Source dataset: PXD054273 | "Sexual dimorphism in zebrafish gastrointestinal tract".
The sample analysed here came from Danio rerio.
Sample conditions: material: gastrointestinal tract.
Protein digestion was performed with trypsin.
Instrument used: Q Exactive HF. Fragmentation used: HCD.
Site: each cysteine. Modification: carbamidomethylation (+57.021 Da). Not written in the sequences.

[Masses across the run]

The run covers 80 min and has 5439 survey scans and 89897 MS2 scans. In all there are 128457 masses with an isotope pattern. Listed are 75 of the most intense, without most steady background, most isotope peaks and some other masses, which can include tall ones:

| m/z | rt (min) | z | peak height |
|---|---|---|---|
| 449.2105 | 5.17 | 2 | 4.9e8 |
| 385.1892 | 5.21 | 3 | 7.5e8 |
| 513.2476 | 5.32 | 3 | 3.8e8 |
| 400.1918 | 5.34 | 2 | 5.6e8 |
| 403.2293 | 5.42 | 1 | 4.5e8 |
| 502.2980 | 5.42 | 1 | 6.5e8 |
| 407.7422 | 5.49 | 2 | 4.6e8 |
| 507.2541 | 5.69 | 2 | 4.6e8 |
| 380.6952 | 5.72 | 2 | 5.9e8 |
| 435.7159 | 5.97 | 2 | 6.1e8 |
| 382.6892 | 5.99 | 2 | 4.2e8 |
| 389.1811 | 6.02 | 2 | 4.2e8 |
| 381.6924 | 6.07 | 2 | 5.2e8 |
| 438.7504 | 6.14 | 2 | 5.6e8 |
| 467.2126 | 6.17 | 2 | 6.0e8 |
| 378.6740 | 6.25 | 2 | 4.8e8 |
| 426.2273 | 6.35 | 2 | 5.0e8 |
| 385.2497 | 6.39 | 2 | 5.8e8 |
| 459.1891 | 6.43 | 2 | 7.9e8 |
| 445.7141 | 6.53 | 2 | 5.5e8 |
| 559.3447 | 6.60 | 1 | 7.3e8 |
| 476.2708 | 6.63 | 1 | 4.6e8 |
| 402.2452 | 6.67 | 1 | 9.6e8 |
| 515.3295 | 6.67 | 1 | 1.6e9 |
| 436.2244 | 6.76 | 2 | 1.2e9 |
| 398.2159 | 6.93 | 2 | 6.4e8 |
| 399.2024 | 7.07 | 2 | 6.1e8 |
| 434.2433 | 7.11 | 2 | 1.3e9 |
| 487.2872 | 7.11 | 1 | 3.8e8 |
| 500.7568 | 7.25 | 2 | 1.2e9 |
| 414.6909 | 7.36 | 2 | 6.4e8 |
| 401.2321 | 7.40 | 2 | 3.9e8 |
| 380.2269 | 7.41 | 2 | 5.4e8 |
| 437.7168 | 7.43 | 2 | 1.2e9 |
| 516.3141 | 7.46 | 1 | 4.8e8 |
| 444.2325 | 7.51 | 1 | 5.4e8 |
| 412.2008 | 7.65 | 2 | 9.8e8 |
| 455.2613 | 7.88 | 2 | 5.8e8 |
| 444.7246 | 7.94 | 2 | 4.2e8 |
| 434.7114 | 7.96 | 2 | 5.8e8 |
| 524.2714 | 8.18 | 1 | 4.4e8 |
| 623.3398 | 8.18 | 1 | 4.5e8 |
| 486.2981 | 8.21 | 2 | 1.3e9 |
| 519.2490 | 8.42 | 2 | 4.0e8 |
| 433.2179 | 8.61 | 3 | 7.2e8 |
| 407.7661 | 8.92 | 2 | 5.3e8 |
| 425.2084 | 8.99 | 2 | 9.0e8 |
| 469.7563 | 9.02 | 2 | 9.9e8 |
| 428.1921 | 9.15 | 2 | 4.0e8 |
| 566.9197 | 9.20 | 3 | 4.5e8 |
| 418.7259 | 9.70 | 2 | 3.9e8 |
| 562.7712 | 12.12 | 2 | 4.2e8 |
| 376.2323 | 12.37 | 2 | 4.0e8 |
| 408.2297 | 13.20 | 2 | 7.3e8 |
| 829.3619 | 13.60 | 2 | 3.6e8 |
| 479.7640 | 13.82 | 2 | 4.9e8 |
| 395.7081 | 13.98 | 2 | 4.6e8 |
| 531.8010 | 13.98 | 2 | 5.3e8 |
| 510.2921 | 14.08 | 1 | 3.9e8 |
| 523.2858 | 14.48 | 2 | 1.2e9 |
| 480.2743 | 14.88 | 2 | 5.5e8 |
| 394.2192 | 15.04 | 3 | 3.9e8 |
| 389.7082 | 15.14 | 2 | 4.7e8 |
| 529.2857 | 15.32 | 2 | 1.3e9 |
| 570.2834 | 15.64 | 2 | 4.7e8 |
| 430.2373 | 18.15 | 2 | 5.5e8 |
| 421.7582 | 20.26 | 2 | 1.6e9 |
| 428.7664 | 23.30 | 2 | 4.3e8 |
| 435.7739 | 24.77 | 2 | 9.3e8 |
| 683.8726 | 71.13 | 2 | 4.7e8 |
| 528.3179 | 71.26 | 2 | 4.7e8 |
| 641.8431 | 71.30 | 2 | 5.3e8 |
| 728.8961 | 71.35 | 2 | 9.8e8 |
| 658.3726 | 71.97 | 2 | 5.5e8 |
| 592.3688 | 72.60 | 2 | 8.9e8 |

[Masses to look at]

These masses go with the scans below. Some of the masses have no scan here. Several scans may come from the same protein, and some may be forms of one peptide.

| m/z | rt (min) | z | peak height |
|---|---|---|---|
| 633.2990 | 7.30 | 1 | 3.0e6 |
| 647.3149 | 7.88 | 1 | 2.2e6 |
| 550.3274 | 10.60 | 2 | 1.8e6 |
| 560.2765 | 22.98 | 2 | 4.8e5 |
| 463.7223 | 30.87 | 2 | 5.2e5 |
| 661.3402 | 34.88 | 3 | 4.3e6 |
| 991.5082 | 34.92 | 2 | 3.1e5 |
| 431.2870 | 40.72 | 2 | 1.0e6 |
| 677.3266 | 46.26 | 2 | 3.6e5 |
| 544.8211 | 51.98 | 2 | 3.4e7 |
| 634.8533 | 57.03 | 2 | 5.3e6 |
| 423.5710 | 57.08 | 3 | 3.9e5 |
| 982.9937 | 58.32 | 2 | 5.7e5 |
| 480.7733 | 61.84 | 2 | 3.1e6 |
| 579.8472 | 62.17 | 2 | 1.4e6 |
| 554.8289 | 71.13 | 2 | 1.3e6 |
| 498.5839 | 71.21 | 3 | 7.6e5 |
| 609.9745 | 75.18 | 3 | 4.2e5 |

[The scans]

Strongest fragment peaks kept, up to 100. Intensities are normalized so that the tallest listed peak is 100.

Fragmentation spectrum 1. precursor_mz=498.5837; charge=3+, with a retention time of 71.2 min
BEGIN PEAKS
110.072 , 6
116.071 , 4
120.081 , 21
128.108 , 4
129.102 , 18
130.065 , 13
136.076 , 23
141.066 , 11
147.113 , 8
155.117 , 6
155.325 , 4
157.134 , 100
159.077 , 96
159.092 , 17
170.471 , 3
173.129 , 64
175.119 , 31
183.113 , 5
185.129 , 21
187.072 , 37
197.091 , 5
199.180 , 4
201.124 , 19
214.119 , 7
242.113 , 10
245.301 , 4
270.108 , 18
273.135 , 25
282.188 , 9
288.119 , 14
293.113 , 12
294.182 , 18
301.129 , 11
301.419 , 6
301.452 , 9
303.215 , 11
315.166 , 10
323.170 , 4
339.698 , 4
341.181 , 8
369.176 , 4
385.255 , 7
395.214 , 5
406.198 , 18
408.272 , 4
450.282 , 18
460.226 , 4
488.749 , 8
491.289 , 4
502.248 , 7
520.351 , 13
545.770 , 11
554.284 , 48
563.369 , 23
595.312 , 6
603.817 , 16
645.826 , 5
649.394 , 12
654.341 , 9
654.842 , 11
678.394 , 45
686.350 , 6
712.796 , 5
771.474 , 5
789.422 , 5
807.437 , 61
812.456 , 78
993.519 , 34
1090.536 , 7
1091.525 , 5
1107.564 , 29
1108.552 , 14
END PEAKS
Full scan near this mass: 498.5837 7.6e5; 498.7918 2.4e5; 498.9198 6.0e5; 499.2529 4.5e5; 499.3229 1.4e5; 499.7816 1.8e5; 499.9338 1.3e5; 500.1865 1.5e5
Peak labels:
* 175.119 = y(1) +R
* 303.215 = y(2) +K
* 450.282 = y(3) +F
* 563.369 = y(4) +L
* 282.188 = y(4)++
* 678.394 = y(5) +D
* 339.698 = y(5)++
* 807.437 = y(6) +E
* 993.519 = y(7) +W
* 1107.564 = y(8) +N
* 554.284 = y(8)++
* 603.817 = y(9)++ +V
* 654.341 = y(10)++ +T
* 187.072 = b(2) +DA
* 288.119 = b(3) +T
* 789.422 = y(6)-H2O
* 395.214 = y(6)-H2O++
* 488.749 = y(7)-NH3++
* 1090.536 = y(8)-NH3
* 545.770 = y(8)-NH3++
* 595.312 = y(9)-NH3++
* 645.826 = y(10)-NH3++
* 270.108 = b(3)-H2O
* 369.176 = b(4)-H2O
* 159.077 = a(2)
* 173.129 = internal TV-CO
* 183.113 = internal TV-H2O
* 201.124 = internal TV
* 214.119 = internal VN
* 273.135 = internal NW-CO
* 301.129 = internal NW
* 315.166 = internal TVN
* 120.081 = imm F
* 159.092 = imm W
* 654.842 = y(10)++ M+1
Possible peptides: {"DATVNWEDLFKR": "almost certain"}
Protein: Uncharacterized protein isoform X1 (LOC101882795, A0AC58HXM7)

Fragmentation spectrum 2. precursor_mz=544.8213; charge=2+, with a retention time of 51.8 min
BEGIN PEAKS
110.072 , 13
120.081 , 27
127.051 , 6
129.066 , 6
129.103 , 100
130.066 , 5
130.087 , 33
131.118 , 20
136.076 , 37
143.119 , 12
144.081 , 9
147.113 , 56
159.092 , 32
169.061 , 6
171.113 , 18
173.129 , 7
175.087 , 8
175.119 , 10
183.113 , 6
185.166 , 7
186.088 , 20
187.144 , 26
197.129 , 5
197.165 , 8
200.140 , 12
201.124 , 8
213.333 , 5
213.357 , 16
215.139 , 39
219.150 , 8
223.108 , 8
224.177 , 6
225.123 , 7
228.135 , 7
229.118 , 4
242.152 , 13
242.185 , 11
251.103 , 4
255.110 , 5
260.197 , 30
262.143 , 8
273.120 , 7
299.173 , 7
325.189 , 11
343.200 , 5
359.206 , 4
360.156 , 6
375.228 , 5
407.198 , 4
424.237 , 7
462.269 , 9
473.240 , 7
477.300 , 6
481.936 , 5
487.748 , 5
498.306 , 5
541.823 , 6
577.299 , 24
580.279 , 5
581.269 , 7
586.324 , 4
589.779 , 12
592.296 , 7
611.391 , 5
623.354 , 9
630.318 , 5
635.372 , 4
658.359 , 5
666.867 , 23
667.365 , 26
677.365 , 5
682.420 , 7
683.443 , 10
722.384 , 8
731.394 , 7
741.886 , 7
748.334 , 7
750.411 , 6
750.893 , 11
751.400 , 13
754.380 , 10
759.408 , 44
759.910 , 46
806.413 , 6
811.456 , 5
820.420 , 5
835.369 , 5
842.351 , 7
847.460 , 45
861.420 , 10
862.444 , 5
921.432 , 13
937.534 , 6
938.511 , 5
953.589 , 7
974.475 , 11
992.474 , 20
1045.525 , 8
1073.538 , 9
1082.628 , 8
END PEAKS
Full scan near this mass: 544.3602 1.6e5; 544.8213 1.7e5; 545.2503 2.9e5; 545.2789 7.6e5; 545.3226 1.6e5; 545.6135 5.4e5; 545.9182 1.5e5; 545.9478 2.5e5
Peak labels:
* 147.113 = y(1) +K
* 262.143 = y(2) +D
* 375.228 = y(3) +I
* 635.372 = y(5) +FL
* 750.411 = y(6) +D
* 847.460 = y(7) +P
* 424.237 = y(7)++
* 242.185 = b(2) +KL
* 129.103 = y(1)-H2O
* 130.087 = y(1)-NH3
* 224.177 = b(2)-H2O
* 120.081 = imm F
Possible peptides: {"KLPDFLIDK": "almost certain"}
Protein: Apoptosis inhibitor 5 (api5, R4GDP5)
Probable second peptide in the scan: LQTIWADEDKTWK [z=3] - b(2) 242.152, b(3) 343.200, y(5) 677.365, y(6) 806.413, y(7) 921.432, y(8) 992.474

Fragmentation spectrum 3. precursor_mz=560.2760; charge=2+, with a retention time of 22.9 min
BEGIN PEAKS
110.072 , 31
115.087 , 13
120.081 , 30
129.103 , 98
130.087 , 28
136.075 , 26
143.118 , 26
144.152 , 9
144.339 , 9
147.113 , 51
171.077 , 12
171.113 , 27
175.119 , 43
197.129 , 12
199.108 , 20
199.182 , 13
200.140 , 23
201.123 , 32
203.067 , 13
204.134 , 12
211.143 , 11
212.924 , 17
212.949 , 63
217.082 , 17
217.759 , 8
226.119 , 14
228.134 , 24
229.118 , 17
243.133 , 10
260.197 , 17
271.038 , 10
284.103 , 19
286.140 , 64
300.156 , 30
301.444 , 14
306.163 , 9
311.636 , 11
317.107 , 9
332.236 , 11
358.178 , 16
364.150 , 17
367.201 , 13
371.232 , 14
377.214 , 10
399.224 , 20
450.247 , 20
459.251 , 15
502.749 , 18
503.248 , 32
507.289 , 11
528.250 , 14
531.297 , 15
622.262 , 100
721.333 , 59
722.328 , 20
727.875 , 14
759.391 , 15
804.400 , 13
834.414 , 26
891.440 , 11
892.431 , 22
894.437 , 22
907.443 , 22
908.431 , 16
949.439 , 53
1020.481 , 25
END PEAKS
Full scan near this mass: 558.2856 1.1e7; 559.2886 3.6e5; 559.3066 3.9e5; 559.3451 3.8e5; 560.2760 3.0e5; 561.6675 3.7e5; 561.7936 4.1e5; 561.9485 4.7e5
Peak labels:
* 175.119 = y(1) +R
* 622.262 = y(5)
* 311.636 = y(5)++
* 721.333 = y(6) +V
* 834.414 = y(7) +L
* 949.439 = y(8) +D
* 1020.481 = y(9) +A
* 171.113 = b(2) +VA
* 286.140 = b(3) +D
* 399.224 = b(4) +L
* 143.118 = a(2)
* 371.232 = a(4)
* 300.156 = internal ADL
Possible peptides: {"VADLVSEACR": "almost certain"}
Protein: Galactokinase (galk1, Q5XJU9)

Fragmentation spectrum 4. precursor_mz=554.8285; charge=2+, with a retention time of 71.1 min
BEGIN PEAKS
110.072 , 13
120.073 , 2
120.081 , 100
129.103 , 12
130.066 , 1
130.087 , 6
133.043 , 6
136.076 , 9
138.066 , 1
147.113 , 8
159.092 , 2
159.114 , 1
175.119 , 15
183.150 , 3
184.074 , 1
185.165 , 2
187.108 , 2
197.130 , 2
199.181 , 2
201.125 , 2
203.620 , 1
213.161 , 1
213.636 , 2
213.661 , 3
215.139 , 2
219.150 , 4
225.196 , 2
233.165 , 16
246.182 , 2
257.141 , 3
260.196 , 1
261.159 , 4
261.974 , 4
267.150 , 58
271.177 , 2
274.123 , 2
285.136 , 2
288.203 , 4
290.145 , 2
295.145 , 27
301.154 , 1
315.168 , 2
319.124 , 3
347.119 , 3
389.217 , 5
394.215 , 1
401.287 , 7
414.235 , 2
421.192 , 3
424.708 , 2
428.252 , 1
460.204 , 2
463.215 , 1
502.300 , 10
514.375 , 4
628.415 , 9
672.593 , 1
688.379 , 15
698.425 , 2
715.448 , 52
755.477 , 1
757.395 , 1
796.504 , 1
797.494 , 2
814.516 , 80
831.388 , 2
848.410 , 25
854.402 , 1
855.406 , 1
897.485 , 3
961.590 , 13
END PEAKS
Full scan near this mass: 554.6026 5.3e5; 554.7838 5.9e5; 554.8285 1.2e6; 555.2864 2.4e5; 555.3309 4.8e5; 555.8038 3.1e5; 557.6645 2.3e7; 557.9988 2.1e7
Peak labels:
* 175.119 = y(1) +R
* 288.203 = y(2) +I
* 401.287 = y(3) +I
* 514.375 = y(4) +L
* 628.415 = y(5) +N
* 715.448 = y(6) +S
* 814.516 = y(7) +V
* 961.590 = y(8) +F
* 295.145 = b(2) +FF
* 394.215 = b(3) +V
* 271.177 = y(2)-NH3
* 698.425 = y(6)-NH3
* 796.504 = y(7)-H2O
* 797.494 = y(7)-NH3
* 267.150 = a(2)
* 159.114 = internal VS-CO
* 187.108 = internal VS
* 301.154 = internal VSN
* 315.168 = internal SNL
* 414.235 = internal VSNL
* 428.252 = internal SNLI
* 120.081 = imm F
Possible peptides: {"FFVSNLIIR": "almost certain"}
Protein: Uncharacterized protein isoform X1 (LOC101882795, A0AC58HXM7)
Probable second peptide in the scan: FLCWLVDR [z=2] - b(2) 261.159, y(2) 290.145, y(3) 389.217, b(3) 421.192, y(4) 502.300, y(5) 688.379, y(6) 848.410

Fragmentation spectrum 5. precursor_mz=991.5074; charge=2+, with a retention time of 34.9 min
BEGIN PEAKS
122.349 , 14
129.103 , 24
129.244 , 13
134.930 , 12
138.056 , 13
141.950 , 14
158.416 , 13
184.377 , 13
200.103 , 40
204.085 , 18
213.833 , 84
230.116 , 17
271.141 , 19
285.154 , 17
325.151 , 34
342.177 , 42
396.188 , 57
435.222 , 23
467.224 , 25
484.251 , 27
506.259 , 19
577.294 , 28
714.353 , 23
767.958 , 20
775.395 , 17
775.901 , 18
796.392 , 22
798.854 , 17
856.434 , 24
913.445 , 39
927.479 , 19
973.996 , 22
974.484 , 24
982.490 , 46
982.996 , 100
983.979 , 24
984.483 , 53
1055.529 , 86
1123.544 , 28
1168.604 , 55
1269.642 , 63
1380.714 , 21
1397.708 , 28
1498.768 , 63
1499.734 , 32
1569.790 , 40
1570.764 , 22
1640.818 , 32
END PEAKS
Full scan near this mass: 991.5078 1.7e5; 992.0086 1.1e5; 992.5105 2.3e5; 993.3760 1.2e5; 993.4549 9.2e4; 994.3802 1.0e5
Peak labels:
* 435.222 = y(4)
* 506.259 = y(5) +A
* 577.294 = y(6) +A
* 714.353 = y(7) +H
* 913.445 = y(9) +AQ
* 984.483 = y(10) +A
* 1055.529 = y(11) +A
* 1168.604 = y(12) +I
* 1269.642 = y(13) +T
* 1397.708 = y(14) +Q
* 1498.768 = y(15) +T
* 1569.790 = y(16) +A
* 1640.818 = y(17) +A
* 856.434 = y(18)++ +A
* 200.103 = b(2) +QA
* 271.141 = b(3) +A
* 342.177 = b(4) +A
* 484.251 = b(6) +AA
* 927.479 = b(10)
* 129.103 = y(1)-H2O
* 1380.714 = y(14)-NH3
* 325.151 = b(4)-NH3
* 396.188 = b(5)-NH3
* 467.224 = b(6)-NH3
* 796.392 = b(9)-H2O
* 982.490 = parent-H2O++
* 982.996 = parent-NH3++
* 230.116 = internal TQ
* 285.154 = internal AAAA
Possible peptides: {"QAAAAATQTIAAAQHAASSNK": "almost certain"}
Protein: Talin-1 isoform X1 (tln1, A0A8M2B1K5)

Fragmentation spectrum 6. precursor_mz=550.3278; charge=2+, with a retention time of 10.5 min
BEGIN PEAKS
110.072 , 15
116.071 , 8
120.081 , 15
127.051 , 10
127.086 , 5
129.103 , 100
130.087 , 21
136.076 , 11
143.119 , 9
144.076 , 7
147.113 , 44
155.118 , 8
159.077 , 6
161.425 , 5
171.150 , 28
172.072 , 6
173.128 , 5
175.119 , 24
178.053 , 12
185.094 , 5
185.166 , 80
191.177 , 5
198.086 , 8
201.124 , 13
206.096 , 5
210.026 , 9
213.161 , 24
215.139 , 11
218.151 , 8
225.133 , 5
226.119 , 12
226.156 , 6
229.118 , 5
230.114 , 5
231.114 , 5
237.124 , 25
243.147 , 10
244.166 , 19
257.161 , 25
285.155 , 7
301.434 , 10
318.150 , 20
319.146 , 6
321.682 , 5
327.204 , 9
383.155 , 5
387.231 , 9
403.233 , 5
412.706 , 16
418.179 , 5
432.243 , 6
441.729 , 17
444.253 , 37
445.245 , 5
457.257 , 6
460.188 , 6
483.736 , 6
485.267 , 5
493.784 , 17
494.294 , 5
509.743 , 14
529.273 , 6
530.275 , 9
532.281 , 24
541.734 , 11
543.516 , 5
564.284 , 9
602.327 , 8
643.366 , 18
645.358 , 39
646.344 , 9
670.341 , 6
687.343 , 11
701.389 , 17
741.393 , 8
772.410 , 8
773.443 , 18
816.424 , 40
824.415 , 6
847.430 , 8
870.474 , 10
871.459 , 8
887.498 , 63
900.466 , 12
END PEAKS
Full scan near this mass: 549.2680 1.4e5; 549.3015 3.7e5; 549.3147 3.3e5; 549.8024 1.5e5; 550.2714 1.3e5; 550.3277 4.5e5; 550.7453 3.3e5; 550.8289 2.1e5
Peak labels:
* 147.113 = y(1) +K
* 218.151 = y(2) +A
* 403.233 = y(4) +NA
* 532.281 = y(5) +E
* 645.358 = y(6) +L
* 387.231 = y(7)++ +K
* 887.498 = y(8) +N
* 444.253 = y(8)++
* 493.784 = y(9)++ +V
* 213.161 = b(2) +LV
* 327.204 = b(3) +N
* 129.103 = y(1)-H2O
* 130.087 = y(1)-NH3
* 201.124 = y(2)-NH3
* 870.474 = y(8)-NH3
* 185.166 = a(2)
Possible peptides: {"LVNKLENAAK": "almost certain"}
Protein: Talin-1 isoform X1 (tln1, A0A8M2B1K5)

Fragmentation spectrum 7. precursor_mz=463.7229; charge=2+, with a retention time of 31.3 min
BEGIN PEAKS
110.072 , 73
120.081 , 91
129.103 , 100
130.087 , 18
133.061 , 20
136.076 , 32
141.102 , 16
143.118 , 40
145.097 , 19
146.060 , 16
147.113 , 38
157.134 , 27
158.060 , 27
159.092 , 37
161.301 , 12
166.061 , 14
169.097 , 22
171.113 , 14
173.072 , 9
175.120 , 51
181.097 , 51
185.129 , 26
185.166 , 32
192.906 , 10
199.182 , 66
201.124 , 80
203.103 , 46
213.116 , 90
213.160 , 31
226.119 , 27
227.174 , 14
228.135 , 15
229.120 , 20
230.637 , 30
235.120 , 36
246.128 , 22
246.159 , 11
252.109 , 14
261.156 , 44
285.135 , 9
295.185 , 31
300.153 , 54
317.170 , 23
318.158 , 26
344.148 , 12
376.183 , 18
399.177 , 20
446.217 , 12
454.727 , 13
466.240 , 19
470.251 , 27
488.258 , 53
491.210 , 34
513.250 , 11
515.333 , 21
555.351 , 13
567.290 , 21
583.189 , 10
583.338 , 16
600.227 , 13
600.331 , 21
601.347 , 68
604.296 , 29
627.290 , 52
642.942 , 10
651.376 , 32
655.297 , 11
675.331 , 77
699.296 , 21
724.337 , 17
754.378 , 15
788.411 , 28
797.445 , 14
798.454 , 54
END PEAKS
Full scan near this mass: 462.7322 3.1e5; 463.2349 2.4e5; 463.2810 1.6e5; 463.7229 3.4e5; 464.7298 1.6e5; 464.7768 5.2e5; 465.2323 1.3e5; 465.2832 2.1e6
Peak labels:
* 203.103 = y(2) +PS
* 300.153 = y(3) +P
* 229.120 = b(2) +DL
* 376.183 = b(3) +F
* 513.250 = b(4) +H
* 627.290 = b(5) +N
* 724.337 = b(6) +P
* 201.124 = a(2)
* 399.177 = internal FHN
* 446.217 = internal HNPP
* 110.072 = imm H
* 120.081 = imm F
Possible peptides: {"DLFHNPPS": "about even"}
Protein: Apoptosis inhibitor 5 (api5, R4GDP5), if the peptide is right

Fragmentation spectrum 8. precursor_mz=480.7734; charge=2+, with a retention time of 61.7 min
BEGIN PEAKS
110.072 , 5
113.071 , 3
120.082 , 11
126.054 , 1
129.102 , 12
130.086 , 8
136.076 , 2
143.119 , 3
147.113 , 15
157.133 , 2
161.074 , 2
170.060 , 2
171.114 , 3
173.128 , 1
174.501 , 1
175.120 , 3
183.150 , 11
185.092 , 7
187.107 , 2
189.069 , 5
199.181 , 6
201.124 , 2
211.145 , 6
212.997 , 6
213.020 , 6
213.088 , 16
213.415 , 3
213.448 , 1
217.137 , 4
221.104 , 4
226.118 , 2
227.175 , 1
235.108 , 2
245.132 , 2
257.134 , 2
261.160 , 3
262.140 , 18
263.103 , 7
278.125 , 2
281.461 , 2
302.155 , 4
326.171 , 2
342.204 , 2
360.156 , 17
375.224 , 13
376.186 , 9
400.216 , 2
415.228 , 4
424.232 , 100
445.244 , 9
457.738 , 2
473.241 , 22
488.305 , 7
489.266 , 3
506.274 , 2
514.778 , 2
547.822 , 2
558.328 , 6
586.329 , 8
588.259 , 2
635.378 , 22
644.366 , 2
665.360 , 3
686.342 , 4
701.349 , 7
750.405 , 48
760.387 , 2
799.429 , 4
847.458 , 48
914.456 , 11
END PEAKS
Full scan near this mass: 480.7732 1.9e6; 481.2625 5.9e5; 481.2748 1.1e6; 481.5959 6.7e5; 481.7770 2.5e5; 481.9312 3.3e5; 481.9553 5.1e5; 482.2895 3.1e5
Compared with scan 2, the neutral mass is about 128.10 Da lighter. Shared peaks include that scan's y(1), y(2), y(3), y(5), y(6), y(7) and y(7)++.
Peak labels:
* 147.113 = y(1) +K
* 262.140 = y(2) +D
* 375.224 = y(3) +I
* 488.305 = y(4) +L
* 635.378 = y(5) +F
* 750.405 = y(6) +D
* 847.458 = y(7) +P
* 424.232 = y(7)++
* 211.145 = b(2) +LP
* 326.171 = b(3) +D
* 473.241 = b(4) +F
* 586.329 = b(5) +L
* 129.102 = y(1)-H2O
* 130.086 = y(1)-NH3
* 415.228 = y(7)-H2O++
* 183.150 = a(2)
* 445.244 = a(4)
* 558.328 = a(5)
* 185.092 = internal PD-CO
* 199.181 = internal LI-CO
* 213.088 = internal PD
* 227.175 = internal LI
* 235.108 = internal DF-CO
* 261.160 = internal FL
* 263.103 = internal DF
* 342.204 = internal LID
* 360.156 = internal PDF
* 376.186 = internal DFL
* 701.349 = internal PDFLID
* 120.082 = imm F
Possible peptides: {"LPDFLIDK": "almost certain"}
Protein: Apoptosis inhibitor 5 (api5, R4GDP5)

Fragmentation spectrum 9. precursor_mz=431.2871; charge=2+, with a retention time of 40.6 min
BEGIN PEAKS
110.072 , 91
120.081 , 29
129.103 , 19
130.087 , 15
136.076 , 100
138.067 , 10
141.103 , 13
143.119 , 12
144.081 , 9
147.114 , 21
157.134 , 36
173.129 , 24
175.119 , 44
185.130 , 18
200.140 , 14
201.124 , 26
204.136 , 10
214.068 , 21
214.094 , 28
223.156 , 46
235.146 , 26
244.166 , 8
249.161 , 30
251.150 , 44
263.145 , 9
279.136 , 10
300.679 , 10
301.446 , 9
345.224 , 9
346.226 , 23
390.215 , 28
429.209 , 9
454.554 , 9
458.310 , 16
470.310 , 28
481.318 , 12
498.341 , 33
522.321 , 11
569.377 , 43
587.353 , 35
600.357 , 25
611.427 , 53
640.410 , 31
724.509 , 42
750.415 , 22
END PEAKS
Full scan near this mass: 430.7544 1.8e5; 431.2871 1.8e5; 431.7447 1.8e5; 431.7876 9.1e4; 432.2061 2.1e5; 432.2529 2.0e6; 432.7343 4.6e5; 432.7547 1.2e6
Peak labels:
* 175.119 = y(1) +R
* 498.341 = y(4) +PII
* 611.427 = y(5) +L
* 724.509 = y(6) +L
* 251.150 = b(2) +HL
* 481.318 = y(4)-NH3
* 346.226 = b(3)-H2O
* 223.156 = a(2)
* 110.072 = imm H
Possible peptides: {"HLLPIIR": "highly likely"}
Protein: Uncharacterized protein isoform X1 (LOC101882795, A0AC58HXM7)

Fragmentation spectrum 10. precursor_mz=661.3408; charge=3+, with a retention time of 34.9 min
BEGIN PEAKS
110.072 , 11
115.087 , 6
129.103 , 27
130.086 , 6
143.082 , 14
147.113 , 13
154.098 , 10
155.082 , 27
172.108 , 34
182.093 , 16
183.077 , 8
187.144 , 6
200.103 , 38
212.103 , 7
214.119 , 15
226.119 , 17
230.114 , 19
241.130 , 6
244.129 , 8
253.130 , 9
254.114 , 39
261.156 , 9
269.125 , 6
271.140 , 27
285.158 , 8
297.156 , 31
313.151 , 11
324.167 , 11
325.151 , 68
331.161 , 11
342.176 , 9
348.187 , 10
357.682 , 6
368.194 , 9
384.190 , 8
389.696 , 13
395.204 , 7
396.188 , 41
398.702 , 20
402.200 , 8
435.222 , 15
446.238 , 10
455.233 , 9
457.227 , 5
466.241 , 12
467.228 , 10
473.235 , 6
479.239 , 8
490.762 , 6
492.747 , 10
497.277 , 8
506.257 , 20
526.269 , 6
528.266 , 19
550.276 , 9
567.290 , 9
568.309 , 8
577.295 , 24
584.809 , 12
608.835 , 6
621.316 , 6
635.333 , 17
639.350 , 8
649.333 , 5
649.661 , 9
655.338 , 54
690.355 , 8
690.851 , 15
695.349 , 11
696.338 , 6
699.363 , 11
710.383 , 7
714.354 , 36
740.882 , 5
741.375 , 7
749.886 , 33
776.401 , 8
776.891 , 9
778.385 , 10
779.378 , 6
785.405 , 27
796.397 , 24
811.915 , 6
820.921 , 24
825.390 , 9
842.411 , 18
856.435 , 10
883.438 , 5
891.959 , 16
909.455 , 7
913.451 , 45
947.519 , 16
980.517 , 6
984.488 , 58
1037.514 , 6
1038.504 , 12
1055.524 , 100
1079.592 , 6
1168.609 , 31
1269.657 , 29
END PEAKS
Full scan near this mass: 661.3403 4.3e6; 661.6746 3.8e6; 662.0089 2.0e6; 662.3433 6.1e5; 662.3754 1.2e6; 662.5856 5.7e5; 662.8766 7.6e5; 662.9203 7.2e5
Same neutral mass as scan 5, at another charge and at about the same time. Shared peaks include that scan's y(6), y(7), y(9), y(10), y(11), y(12), y(13) and y(18)++.
Peak labels:
* 147.113 = y(1) +K
* 261.156 = y(2) +N
* 348.187 = y(3) +S
* 435.222 = y(4) +S
* 506.257 = y(5) +A
* 577.295 = y(6) +A
* 714.354 = y(7) +H
* 357.682 = y(7)++
* 842.411 = y(8) +Q
* 913.451 = y(9) +A
* 457.227 = y(9)++
* 984.488 = y(10) +A
* 492.747 = y(10)++
* 1055.524 = y(11) +A
* 528.266 = y(11)++
* 1168.609 = y(12) +I
* 584.809 = y(12)++
* 1269.657 = y(13) +T
* 635.333 = y(13)++
* 699.363 = y(14)++ +Q
* 749.886 = y(15)++ +T
* 785.405 = y(16)++ +A
* 820.921 = y(17)++ +A
* 856.435 = y(18)++ +A
* 891.959 = y(19)++ +A
* 200.103 = b(2) +QA
* 271.140 = b(3) +A
* 342.176 = b(4) +A
* 129.103 = y(1)-H2O
* 130.086 = y(1)-NH3
* 244.129 = y(2)-NH3
* 331.161 = y(3)-NH3
* 825.390 = y(8)-NH3
* 1037.514 = y(11)-H2O
* 1038.504 = y(11)-NH3
* 690.355 = y(14)-H2O++
* 690.851 = y(14)-NH3++
* 740.882 = y(15)-H2O++
* 741.375 = y(15)-NH3++
* 776.401 = y(16)-H2O++
* 776.891 = y(16)-NH3++
* 811.915 = y(17)-H2O++
* 182.093 = b(2)-H2O
* 183.077 = b(2)-NH3
* 253.130 = b(3)-H2O
* 254.114 = b(3)-NH3
* 324.167 = b(4)-H2O
* 325.151 = b(4)-NH3
* 395.204 = b(5)-H2O
* 396.188 = b(5)-NH3
* 466.241 = b(6)-H2O
* 467.228 = b(6)-NH3
* 567.290 = b(7)-H2O
* 695.349 = b(8)-H2O
* 696.338 = b(8)-NH3
* 796.397 = b(9)-H2O
* 980.517 = b(11)-H2O
* 909.455 = b(20)-H2O++
* 172.108 = a(2)
* 655.338 = parent-H2O+++
* 115.087 = internal AA-CO
* 143.082 = internal AA
* 212.103 = internal TQ-H2O
* 214.119 = internal AAA
* 230.114 = internal TQ
* 285.158 = internal AAAA
* 402.200 = internal ATQT
* 110.072 = imm H
Possible peptides: {"QAAAAATQTIAAAQHAASSNK": "almost certain"}
Protein: Talin-1 isoform X1 (tln1, A0A8M2B1K5)

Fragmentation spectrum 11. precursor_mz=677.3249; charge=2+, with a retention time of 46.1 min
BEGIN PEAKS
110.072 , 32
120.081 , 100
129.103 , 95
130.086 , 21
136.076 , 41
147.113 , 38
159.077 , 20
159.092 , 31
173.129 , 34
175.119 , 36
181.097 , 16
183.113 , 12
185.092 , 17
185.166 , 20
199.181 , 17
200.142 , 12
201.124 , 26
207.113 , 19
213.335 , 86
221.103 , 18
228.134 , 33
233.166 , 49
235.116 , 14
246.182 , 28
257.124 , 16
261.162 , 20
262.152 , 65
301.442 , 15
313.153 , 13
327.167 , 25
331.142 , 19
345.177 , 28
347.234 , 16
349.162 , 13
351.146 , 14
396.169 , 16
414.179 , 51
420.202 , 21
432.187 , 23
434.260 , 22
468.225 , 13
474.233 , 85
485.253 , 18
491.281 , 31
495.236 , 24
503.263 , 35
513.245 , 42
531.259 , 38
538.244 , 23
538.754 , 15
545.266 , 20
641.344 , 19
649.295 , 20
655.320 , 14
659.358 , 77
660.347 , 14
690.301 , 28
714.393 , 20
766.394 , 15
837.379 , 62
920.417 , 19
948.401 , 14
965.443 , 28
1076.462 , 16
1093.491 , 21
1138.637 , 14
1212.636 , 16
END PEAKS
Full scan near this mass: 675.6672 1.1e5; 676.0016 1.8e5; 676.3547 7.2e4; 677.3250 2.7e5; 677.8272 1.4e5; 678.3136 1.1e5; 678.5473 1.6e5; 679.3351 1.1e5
Peak labels:
* 175.119 = y(1) +R
* 262.152 = y(2) +S
* 474.233 = y(4) +PD
* 690.301 = y(6) +TD
* 837.379 = y(7) +F
* 965.443 = y(8) +Q
* 1093.491 = y(9) +Q
* 261.162 = b(2) +FL
* 948.401 = y(8)-NH3
* 1076.462 = y(9)-NH3
* 538.244 = y(9)-H2O++
* 233.166 = a(2)
* 120.081 = imm F
Possible peptides: {"FLQQFTDPDSR": "almost certain"}
Protein: DNA replication licensing factor MCM4 (mcm4, Q6NZV2)

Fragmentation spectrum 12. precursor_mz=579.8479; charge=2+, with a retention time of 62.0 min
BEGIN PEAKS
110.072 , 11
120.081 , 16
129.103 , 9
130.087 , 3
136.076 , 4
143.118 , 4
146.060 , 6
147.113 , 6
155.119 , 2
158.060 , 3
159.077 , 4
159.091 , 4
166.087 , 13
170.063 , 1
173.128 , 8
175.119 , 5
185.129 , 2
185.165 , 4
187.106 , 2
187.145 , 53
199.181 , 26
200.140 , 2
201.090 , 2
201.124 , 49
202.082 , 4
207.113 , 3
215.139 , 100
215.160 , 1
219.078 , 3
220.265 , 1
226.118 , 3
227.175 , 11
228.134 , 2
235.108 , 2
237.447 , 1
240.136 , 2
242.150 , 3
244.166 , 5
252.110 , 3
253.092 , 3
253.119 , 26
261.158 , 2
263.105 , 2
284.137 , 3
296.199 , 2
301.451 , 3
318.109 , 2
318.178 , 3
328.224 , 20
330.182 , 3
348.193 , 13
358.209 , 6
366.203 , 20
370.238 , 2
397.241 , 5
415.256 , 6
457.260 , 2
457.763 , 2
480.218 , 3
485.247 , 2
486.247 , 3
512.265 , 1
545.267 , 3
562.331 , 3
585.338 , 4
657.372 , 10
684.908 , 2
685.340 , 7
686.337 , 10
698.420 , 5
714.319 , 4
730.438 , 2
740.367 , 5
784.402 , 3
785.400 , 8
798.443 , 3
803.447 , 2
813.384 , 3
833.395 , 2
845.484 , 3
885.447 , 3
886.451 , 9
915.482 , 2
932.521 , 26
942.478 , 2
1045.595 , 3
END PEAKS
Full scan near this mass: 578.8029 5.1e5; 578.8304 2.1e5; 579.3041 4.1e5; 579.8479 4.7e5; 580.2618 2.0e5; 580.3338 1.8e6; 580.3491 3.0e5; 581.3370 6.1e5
Peak labels:
* 147.113 = y(1) +K
* 244.166 = y(2) +P
* 358.209 = y(3) +N
* 585.338 = y(5) +QV
* 698.420 = y(6) +L
* 845.484 = y(7) +F
* 932.521 = y(8) +S
* 1045.595 = y(9) +L
* 227.175 = b(2) +IL
* 129.103 = y(1)-H2O
* 130.087 = y(1)-NH3
* 915.482 = y(8)-NH3
* 457.763 = y(8)-H2O++
* 296.199 = b(3)-H2O
* 199.181 = a(2)
* 120.081 = imm F
Possible peptides: {"ILSFLQVNPK": "almost certain"}
Protein: Uncharacterized protein isoform X1 (LOC101882795, A0AC58HXM7)

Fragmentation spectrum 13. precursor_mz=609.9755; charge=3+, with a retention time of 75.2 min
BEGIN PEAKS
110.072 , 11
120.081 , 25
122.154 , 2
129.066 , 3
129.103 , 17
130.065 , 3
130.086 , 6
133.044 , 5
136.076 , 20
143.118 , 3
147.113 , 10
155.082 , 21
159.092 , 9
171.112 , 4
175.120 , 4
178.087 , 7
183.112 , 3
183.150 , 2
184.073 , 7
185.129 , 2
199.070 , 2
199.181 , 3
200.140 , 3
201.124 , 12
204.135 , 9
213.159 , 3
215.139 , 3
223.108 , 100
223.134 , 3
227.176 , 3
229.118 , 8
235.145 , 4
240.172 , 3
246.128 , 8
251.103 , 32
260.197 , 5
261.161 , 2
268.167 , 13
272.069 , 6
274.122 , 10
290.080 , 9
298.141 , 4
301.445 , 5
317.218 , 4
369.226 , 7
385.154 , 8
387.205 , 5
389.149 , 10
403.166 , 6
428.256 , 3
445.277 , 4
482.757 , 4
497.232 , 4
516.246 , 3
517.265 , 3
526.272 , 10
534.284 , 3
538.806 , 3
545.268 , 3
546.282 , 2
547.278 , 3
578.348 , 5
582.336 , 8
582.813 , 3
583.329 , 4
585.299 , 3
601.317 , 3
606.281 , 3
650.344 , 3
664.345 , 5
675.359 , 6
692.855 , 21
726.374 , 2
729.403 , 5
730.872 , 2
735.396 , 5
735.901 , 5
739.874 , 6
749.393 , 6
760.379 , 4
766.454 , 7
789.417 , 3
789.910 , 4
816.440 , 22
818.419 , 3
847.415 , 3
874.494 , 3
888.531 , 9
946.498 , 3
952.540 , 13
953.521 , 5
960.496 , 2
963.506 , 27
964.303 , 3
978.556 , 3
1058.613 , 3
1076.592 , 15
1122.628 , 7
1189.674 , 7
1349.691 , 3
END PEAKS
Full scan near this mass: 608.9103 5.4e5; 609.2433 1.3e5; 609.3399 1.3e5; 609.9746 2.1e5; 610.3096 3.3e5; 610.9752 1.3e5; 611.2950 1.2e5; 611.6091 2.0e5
Peak labels:
* 147.113 = y(1) +K
* 204.135 = y(2) +G
* 317.218 = y(3) +L
* 445.277 = y(4) +Q
* 582.336 = y(5) +H
* 729.403 = y(6) +F
* 816.440 = y(7) +S
* 963.506 = y(8) +F
* 1076.592 = y(9) +L
* 538.806 = y(9)++
* 1189.674 = y(10) +L
* 1349.691 = y(11) +C
* 675.359 = y(11)++
* 739.874 = y(12)++ +E
* 789.417 = y(13)++ +V
* 251.103 = b(2) +SY
* 129.103 = y(1)-H2O
* 130.086 = y(1)-NH3
* 428.256 = y(4)-NH3
* 730.872 = y(12)-H2O++
* 847.415 = b(7)-H2O
* 223.108 = a(2)
* 143.118 = internal LG-CO
* 171.112 = internal LG
* 199.181 = internal LL-CO
* 201.124 = internal VE-CO
* 227.176 = internal LL
* 229.118 = internal VE
* 246.128 = internal CL-CO
* 261.161 = internal LF
* 272.069 = internal EC-H2O
* 274.122 = internal CL
* 290.080 = internal EC
* 385.154 = internal ECL-H2O
* 387.205 = internal CLL
* 389.149 = internal VEC
* 403.166 = internal ECL
* 516.246 = internal ECLL
* 110.072 = imm H
* 120.081 = imm F
* 133.044 = imm C(cam)
* 136.076 = imm Y
Possible peptides: {"SYVECLLFSFHQLGK": "almost certain"}
Protein: Apoptosis inhibitor 5 (api5, R4GDP5)

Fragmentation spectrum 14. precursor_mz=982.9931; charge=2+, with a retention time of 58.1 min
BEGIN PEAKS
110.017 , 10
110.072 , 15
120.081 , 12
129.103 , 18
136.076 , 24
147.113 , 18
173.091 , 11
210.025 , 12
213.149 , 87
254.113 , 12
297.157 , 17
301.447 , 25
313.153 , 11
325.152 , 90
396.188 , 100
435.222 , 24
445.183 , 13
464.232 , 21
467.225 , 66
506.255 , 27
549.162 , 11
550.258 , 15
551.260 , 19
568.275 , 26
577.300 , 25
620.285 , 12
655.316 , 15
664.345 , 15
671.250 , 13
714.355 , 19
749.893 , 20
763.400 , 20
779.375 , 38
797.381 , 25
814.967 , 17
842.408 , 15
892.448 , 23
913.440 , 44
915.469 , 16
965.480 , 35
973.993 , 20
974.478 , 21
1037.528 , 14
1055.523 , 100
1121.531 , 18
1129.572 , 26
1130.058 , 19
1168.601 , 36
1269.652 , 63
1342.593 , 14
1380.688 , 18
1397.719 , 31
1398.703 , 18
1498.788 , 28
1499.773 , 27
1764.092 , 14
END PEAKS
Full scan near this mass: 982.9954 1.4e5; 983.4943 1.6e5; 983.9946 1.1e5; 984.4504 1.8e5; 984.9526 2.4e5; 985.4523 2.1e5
Compared with scan 5, this peptide measures about 17.03 Da lighter. Shared peaks include scan 5's y(6), y(7), y(9), y(11), y(12), y(13), y(14) and y(15). Moved by the same mass: that scan's b(3) to 254.113, b(4) to 325.152, b(6) to 467.225.
Peak labels:
* 147.113 = y(1) +K
* 435.222 = y(4) +SSN
* 506.255 = y(5) +A
* 577.300 = y(6) +A
* 714.355 = y(7) +H
* 842.408 = y(8) +Q
* 913.440 = y(9) +A
* 1055.523 = y(11) +AA
* 1168.601 = y(12) +I
* 1269.652 = y(13) +T
* 1397.719 = y(14) +Q
* 1498.788 = y(15) +T
* 749.893 = y(15)++
* 254.113 = b(3) +[Gln->pyro-Glu]-QAA
* 325.152 = b(4) +A
* 396.188 = b(5) +A
* 467.225 = b(6) +A
* 568.275 = b(7) +T
* 797.381 = b(9) +QT
* 129.103 = y(1)-H2O
* 1037.528 = y(11)-H2O
* 1380.688 = y(14)-NH3
* 550.258 = b(7)-H2O
* 779.375 = b(9)-H2O
* 892.448 = b(10)-H2O
* 297.157 = a(4)
* 973.993 = parent-H2O++
* 974.478 = parent-NH3++
* 173.091 = internal AT
* 110.072 = imm H
Possible peptides: {"[Gln->pyro-Glu]-QAAAAATQTIAAAQHAASSNK": "almost certain"}
Protein: Talin-1 isoform X1 (tln1, A0A8M2B1K5)

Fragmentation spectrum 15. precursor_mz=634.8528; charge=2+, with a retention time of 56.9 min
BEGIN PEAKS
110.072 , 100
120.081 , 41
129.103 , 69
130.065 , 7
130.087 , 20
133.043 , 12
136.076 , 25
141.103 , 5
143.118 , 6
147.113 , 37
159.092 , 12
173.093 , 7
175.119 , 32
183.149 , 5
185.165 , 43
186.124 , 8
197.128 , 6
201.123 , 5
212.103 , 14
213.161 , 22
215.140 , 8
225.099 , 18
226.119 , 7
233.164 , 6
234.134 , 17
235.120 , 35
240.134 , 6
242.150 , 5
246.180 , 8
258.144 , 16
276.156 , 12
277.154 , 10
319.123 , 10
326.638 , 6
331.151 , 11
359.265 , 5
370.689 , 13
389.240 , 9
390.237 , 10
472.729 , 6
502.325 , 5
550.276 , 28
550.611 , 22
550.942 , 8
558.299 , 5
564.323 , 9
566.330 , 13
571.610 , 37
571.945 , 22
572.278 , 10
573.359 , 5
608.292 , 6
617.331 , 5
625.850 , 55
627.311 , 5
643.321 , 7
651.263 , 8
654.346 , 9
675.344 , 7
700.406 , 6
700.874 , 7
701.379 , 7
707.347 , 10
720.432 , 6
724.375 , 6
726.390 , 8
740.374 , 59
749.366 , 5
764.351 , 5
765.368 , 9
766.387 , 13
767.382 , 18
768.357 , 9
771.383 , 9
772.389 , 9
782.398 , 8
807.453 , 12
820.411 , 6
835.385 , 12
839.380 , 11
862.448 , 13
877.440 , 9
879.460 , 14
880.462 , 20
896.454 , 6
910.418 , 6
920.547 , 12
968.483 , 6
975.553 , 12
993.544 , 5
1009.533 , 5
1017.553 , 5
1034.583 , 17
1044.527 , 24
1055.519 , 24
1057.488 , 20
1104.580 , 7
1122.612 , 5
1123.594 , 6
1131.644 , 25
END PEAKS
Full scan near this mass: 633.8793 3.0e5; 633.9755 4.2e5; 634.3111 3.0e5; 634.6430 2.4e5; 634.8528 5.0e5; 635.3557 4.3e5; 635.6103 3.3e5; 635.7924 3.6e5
Peak labels:
* 147.113 = y(1) +K
* 276.156 = y(2) +E
* 389.240 = y(3) +L
* 502.325 = y(4) +L
* 573.359 = y(5) +A
* 720.432 = y(6) +F
* 807.453 = y(7) +S
* 920.547 = y(8) +L
* 1034.583 = y(9) +N
* 1131.644 = y(10) +P
* 566.330 = y(10)++
* 235.120 = b(2) +HP
* 767.382 = b(7)
* 880.462 = b(8) +L
* 993.544 = b(9) +L
* 1122.612 = b(10) +E
* 129.103 = y(1)-H2O
* 130.087 = y(1)-NH3
* 258.144 = y(2)-H2O
* 1017.553 = y(9)-NH3
* 331.151 = b(3)-H2O
* 749.366 = b(7)-H2O
* 862.448 = b(8)-H2O
* 975.553 = b(9)-H2O
* 1104.580 = b(10)-H2O
* 625.850 = parent-H2O++
* 110.072 = imm H
* 120.081 = imm F
Possible peptides: {"HPNLSFALLEK": "almost certain"}
Protein: L-2-hydroxyglutarate dehydrogenase, mitochondrial (l2hgdh, B8A6D3)

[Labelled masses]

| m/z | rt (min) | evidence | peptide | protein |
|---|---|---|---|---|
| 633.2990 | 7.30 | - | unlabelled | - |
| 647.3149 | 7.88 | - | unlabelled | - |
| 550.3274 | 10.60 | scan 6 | LVNKLENAAK | tln1 |
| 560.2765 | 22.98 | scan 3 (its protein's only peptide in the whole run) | VADLVSEACR | galk1 (rests on one peptide) |
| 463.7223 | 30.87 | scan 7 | DLFHNPPS (uncertain) | api5, if the peptide is right |
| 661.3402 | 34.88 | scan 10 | QAAAAATQTIAAAQHAASSNK | tln1 |
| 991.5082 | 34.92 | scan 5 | QAAAAATQTIAAAQHAASSNK | tln1 |
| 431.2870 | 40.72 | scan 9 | HLLPIIR | Uncharacterized protein isoform X1 (A0AC58HXM7) |
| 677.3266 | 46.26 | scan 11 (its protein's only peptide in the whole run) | FLQQFTDPDSR | mcm4 (rests on one peptide) |
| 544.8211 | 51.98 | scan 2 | KLPDFLIDK | api5 |
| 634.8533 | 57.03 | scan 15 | HPNLSFALLEK | l2hgdh |
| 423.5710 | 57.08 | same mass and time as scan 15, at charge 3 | HPNLSFALLEK | l2hgdh |
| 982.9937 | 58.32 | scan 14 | [Gln->pyro-Glu]-QAAAAATQTIAAAQHAASSNK | tln1 |
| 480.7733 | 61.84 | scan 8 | LPDFLIDK | api5 |
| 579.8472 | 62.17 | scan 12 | ILSFLQVNPK | Uncharacterized protein isoform X1 (A0AC58HXM7) |
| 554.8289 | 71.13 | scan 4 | FFVSNLIIR | Uncharacterized protein isoform X1 (A0AC58HXM7) |
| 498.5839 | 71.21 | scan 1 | DATVNWEDLFKR | Uncharacterized protein isoform X1 (A0AC58HXM7) |
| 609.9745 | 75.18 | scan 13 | SYVECLLFSFHQLGK | api5 |

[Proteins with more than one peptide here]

- Scans 1, 4, 9 and 12: 4 peptides of Uncharacterized protein isoform X1 (LOC101882795, A0AC58HXM7). These scans cover residues 493-499, 827-836, 842-850 and 923-934 of its 1551 residues.
- Scans 2, 8 and 13: 3 peptides of Apoptosis inhibitor 5 (api5, R4GDP5). These scans cover residues 341-364 of its 529 residues. Scan 7 may belong here too.
- Scans 5, 6, 10 and 14: 2 peptides of Talin-1 isoform X1 (tln1, A0A8M2B1K5). These scans cover residues 932-962 of its 2560 residues.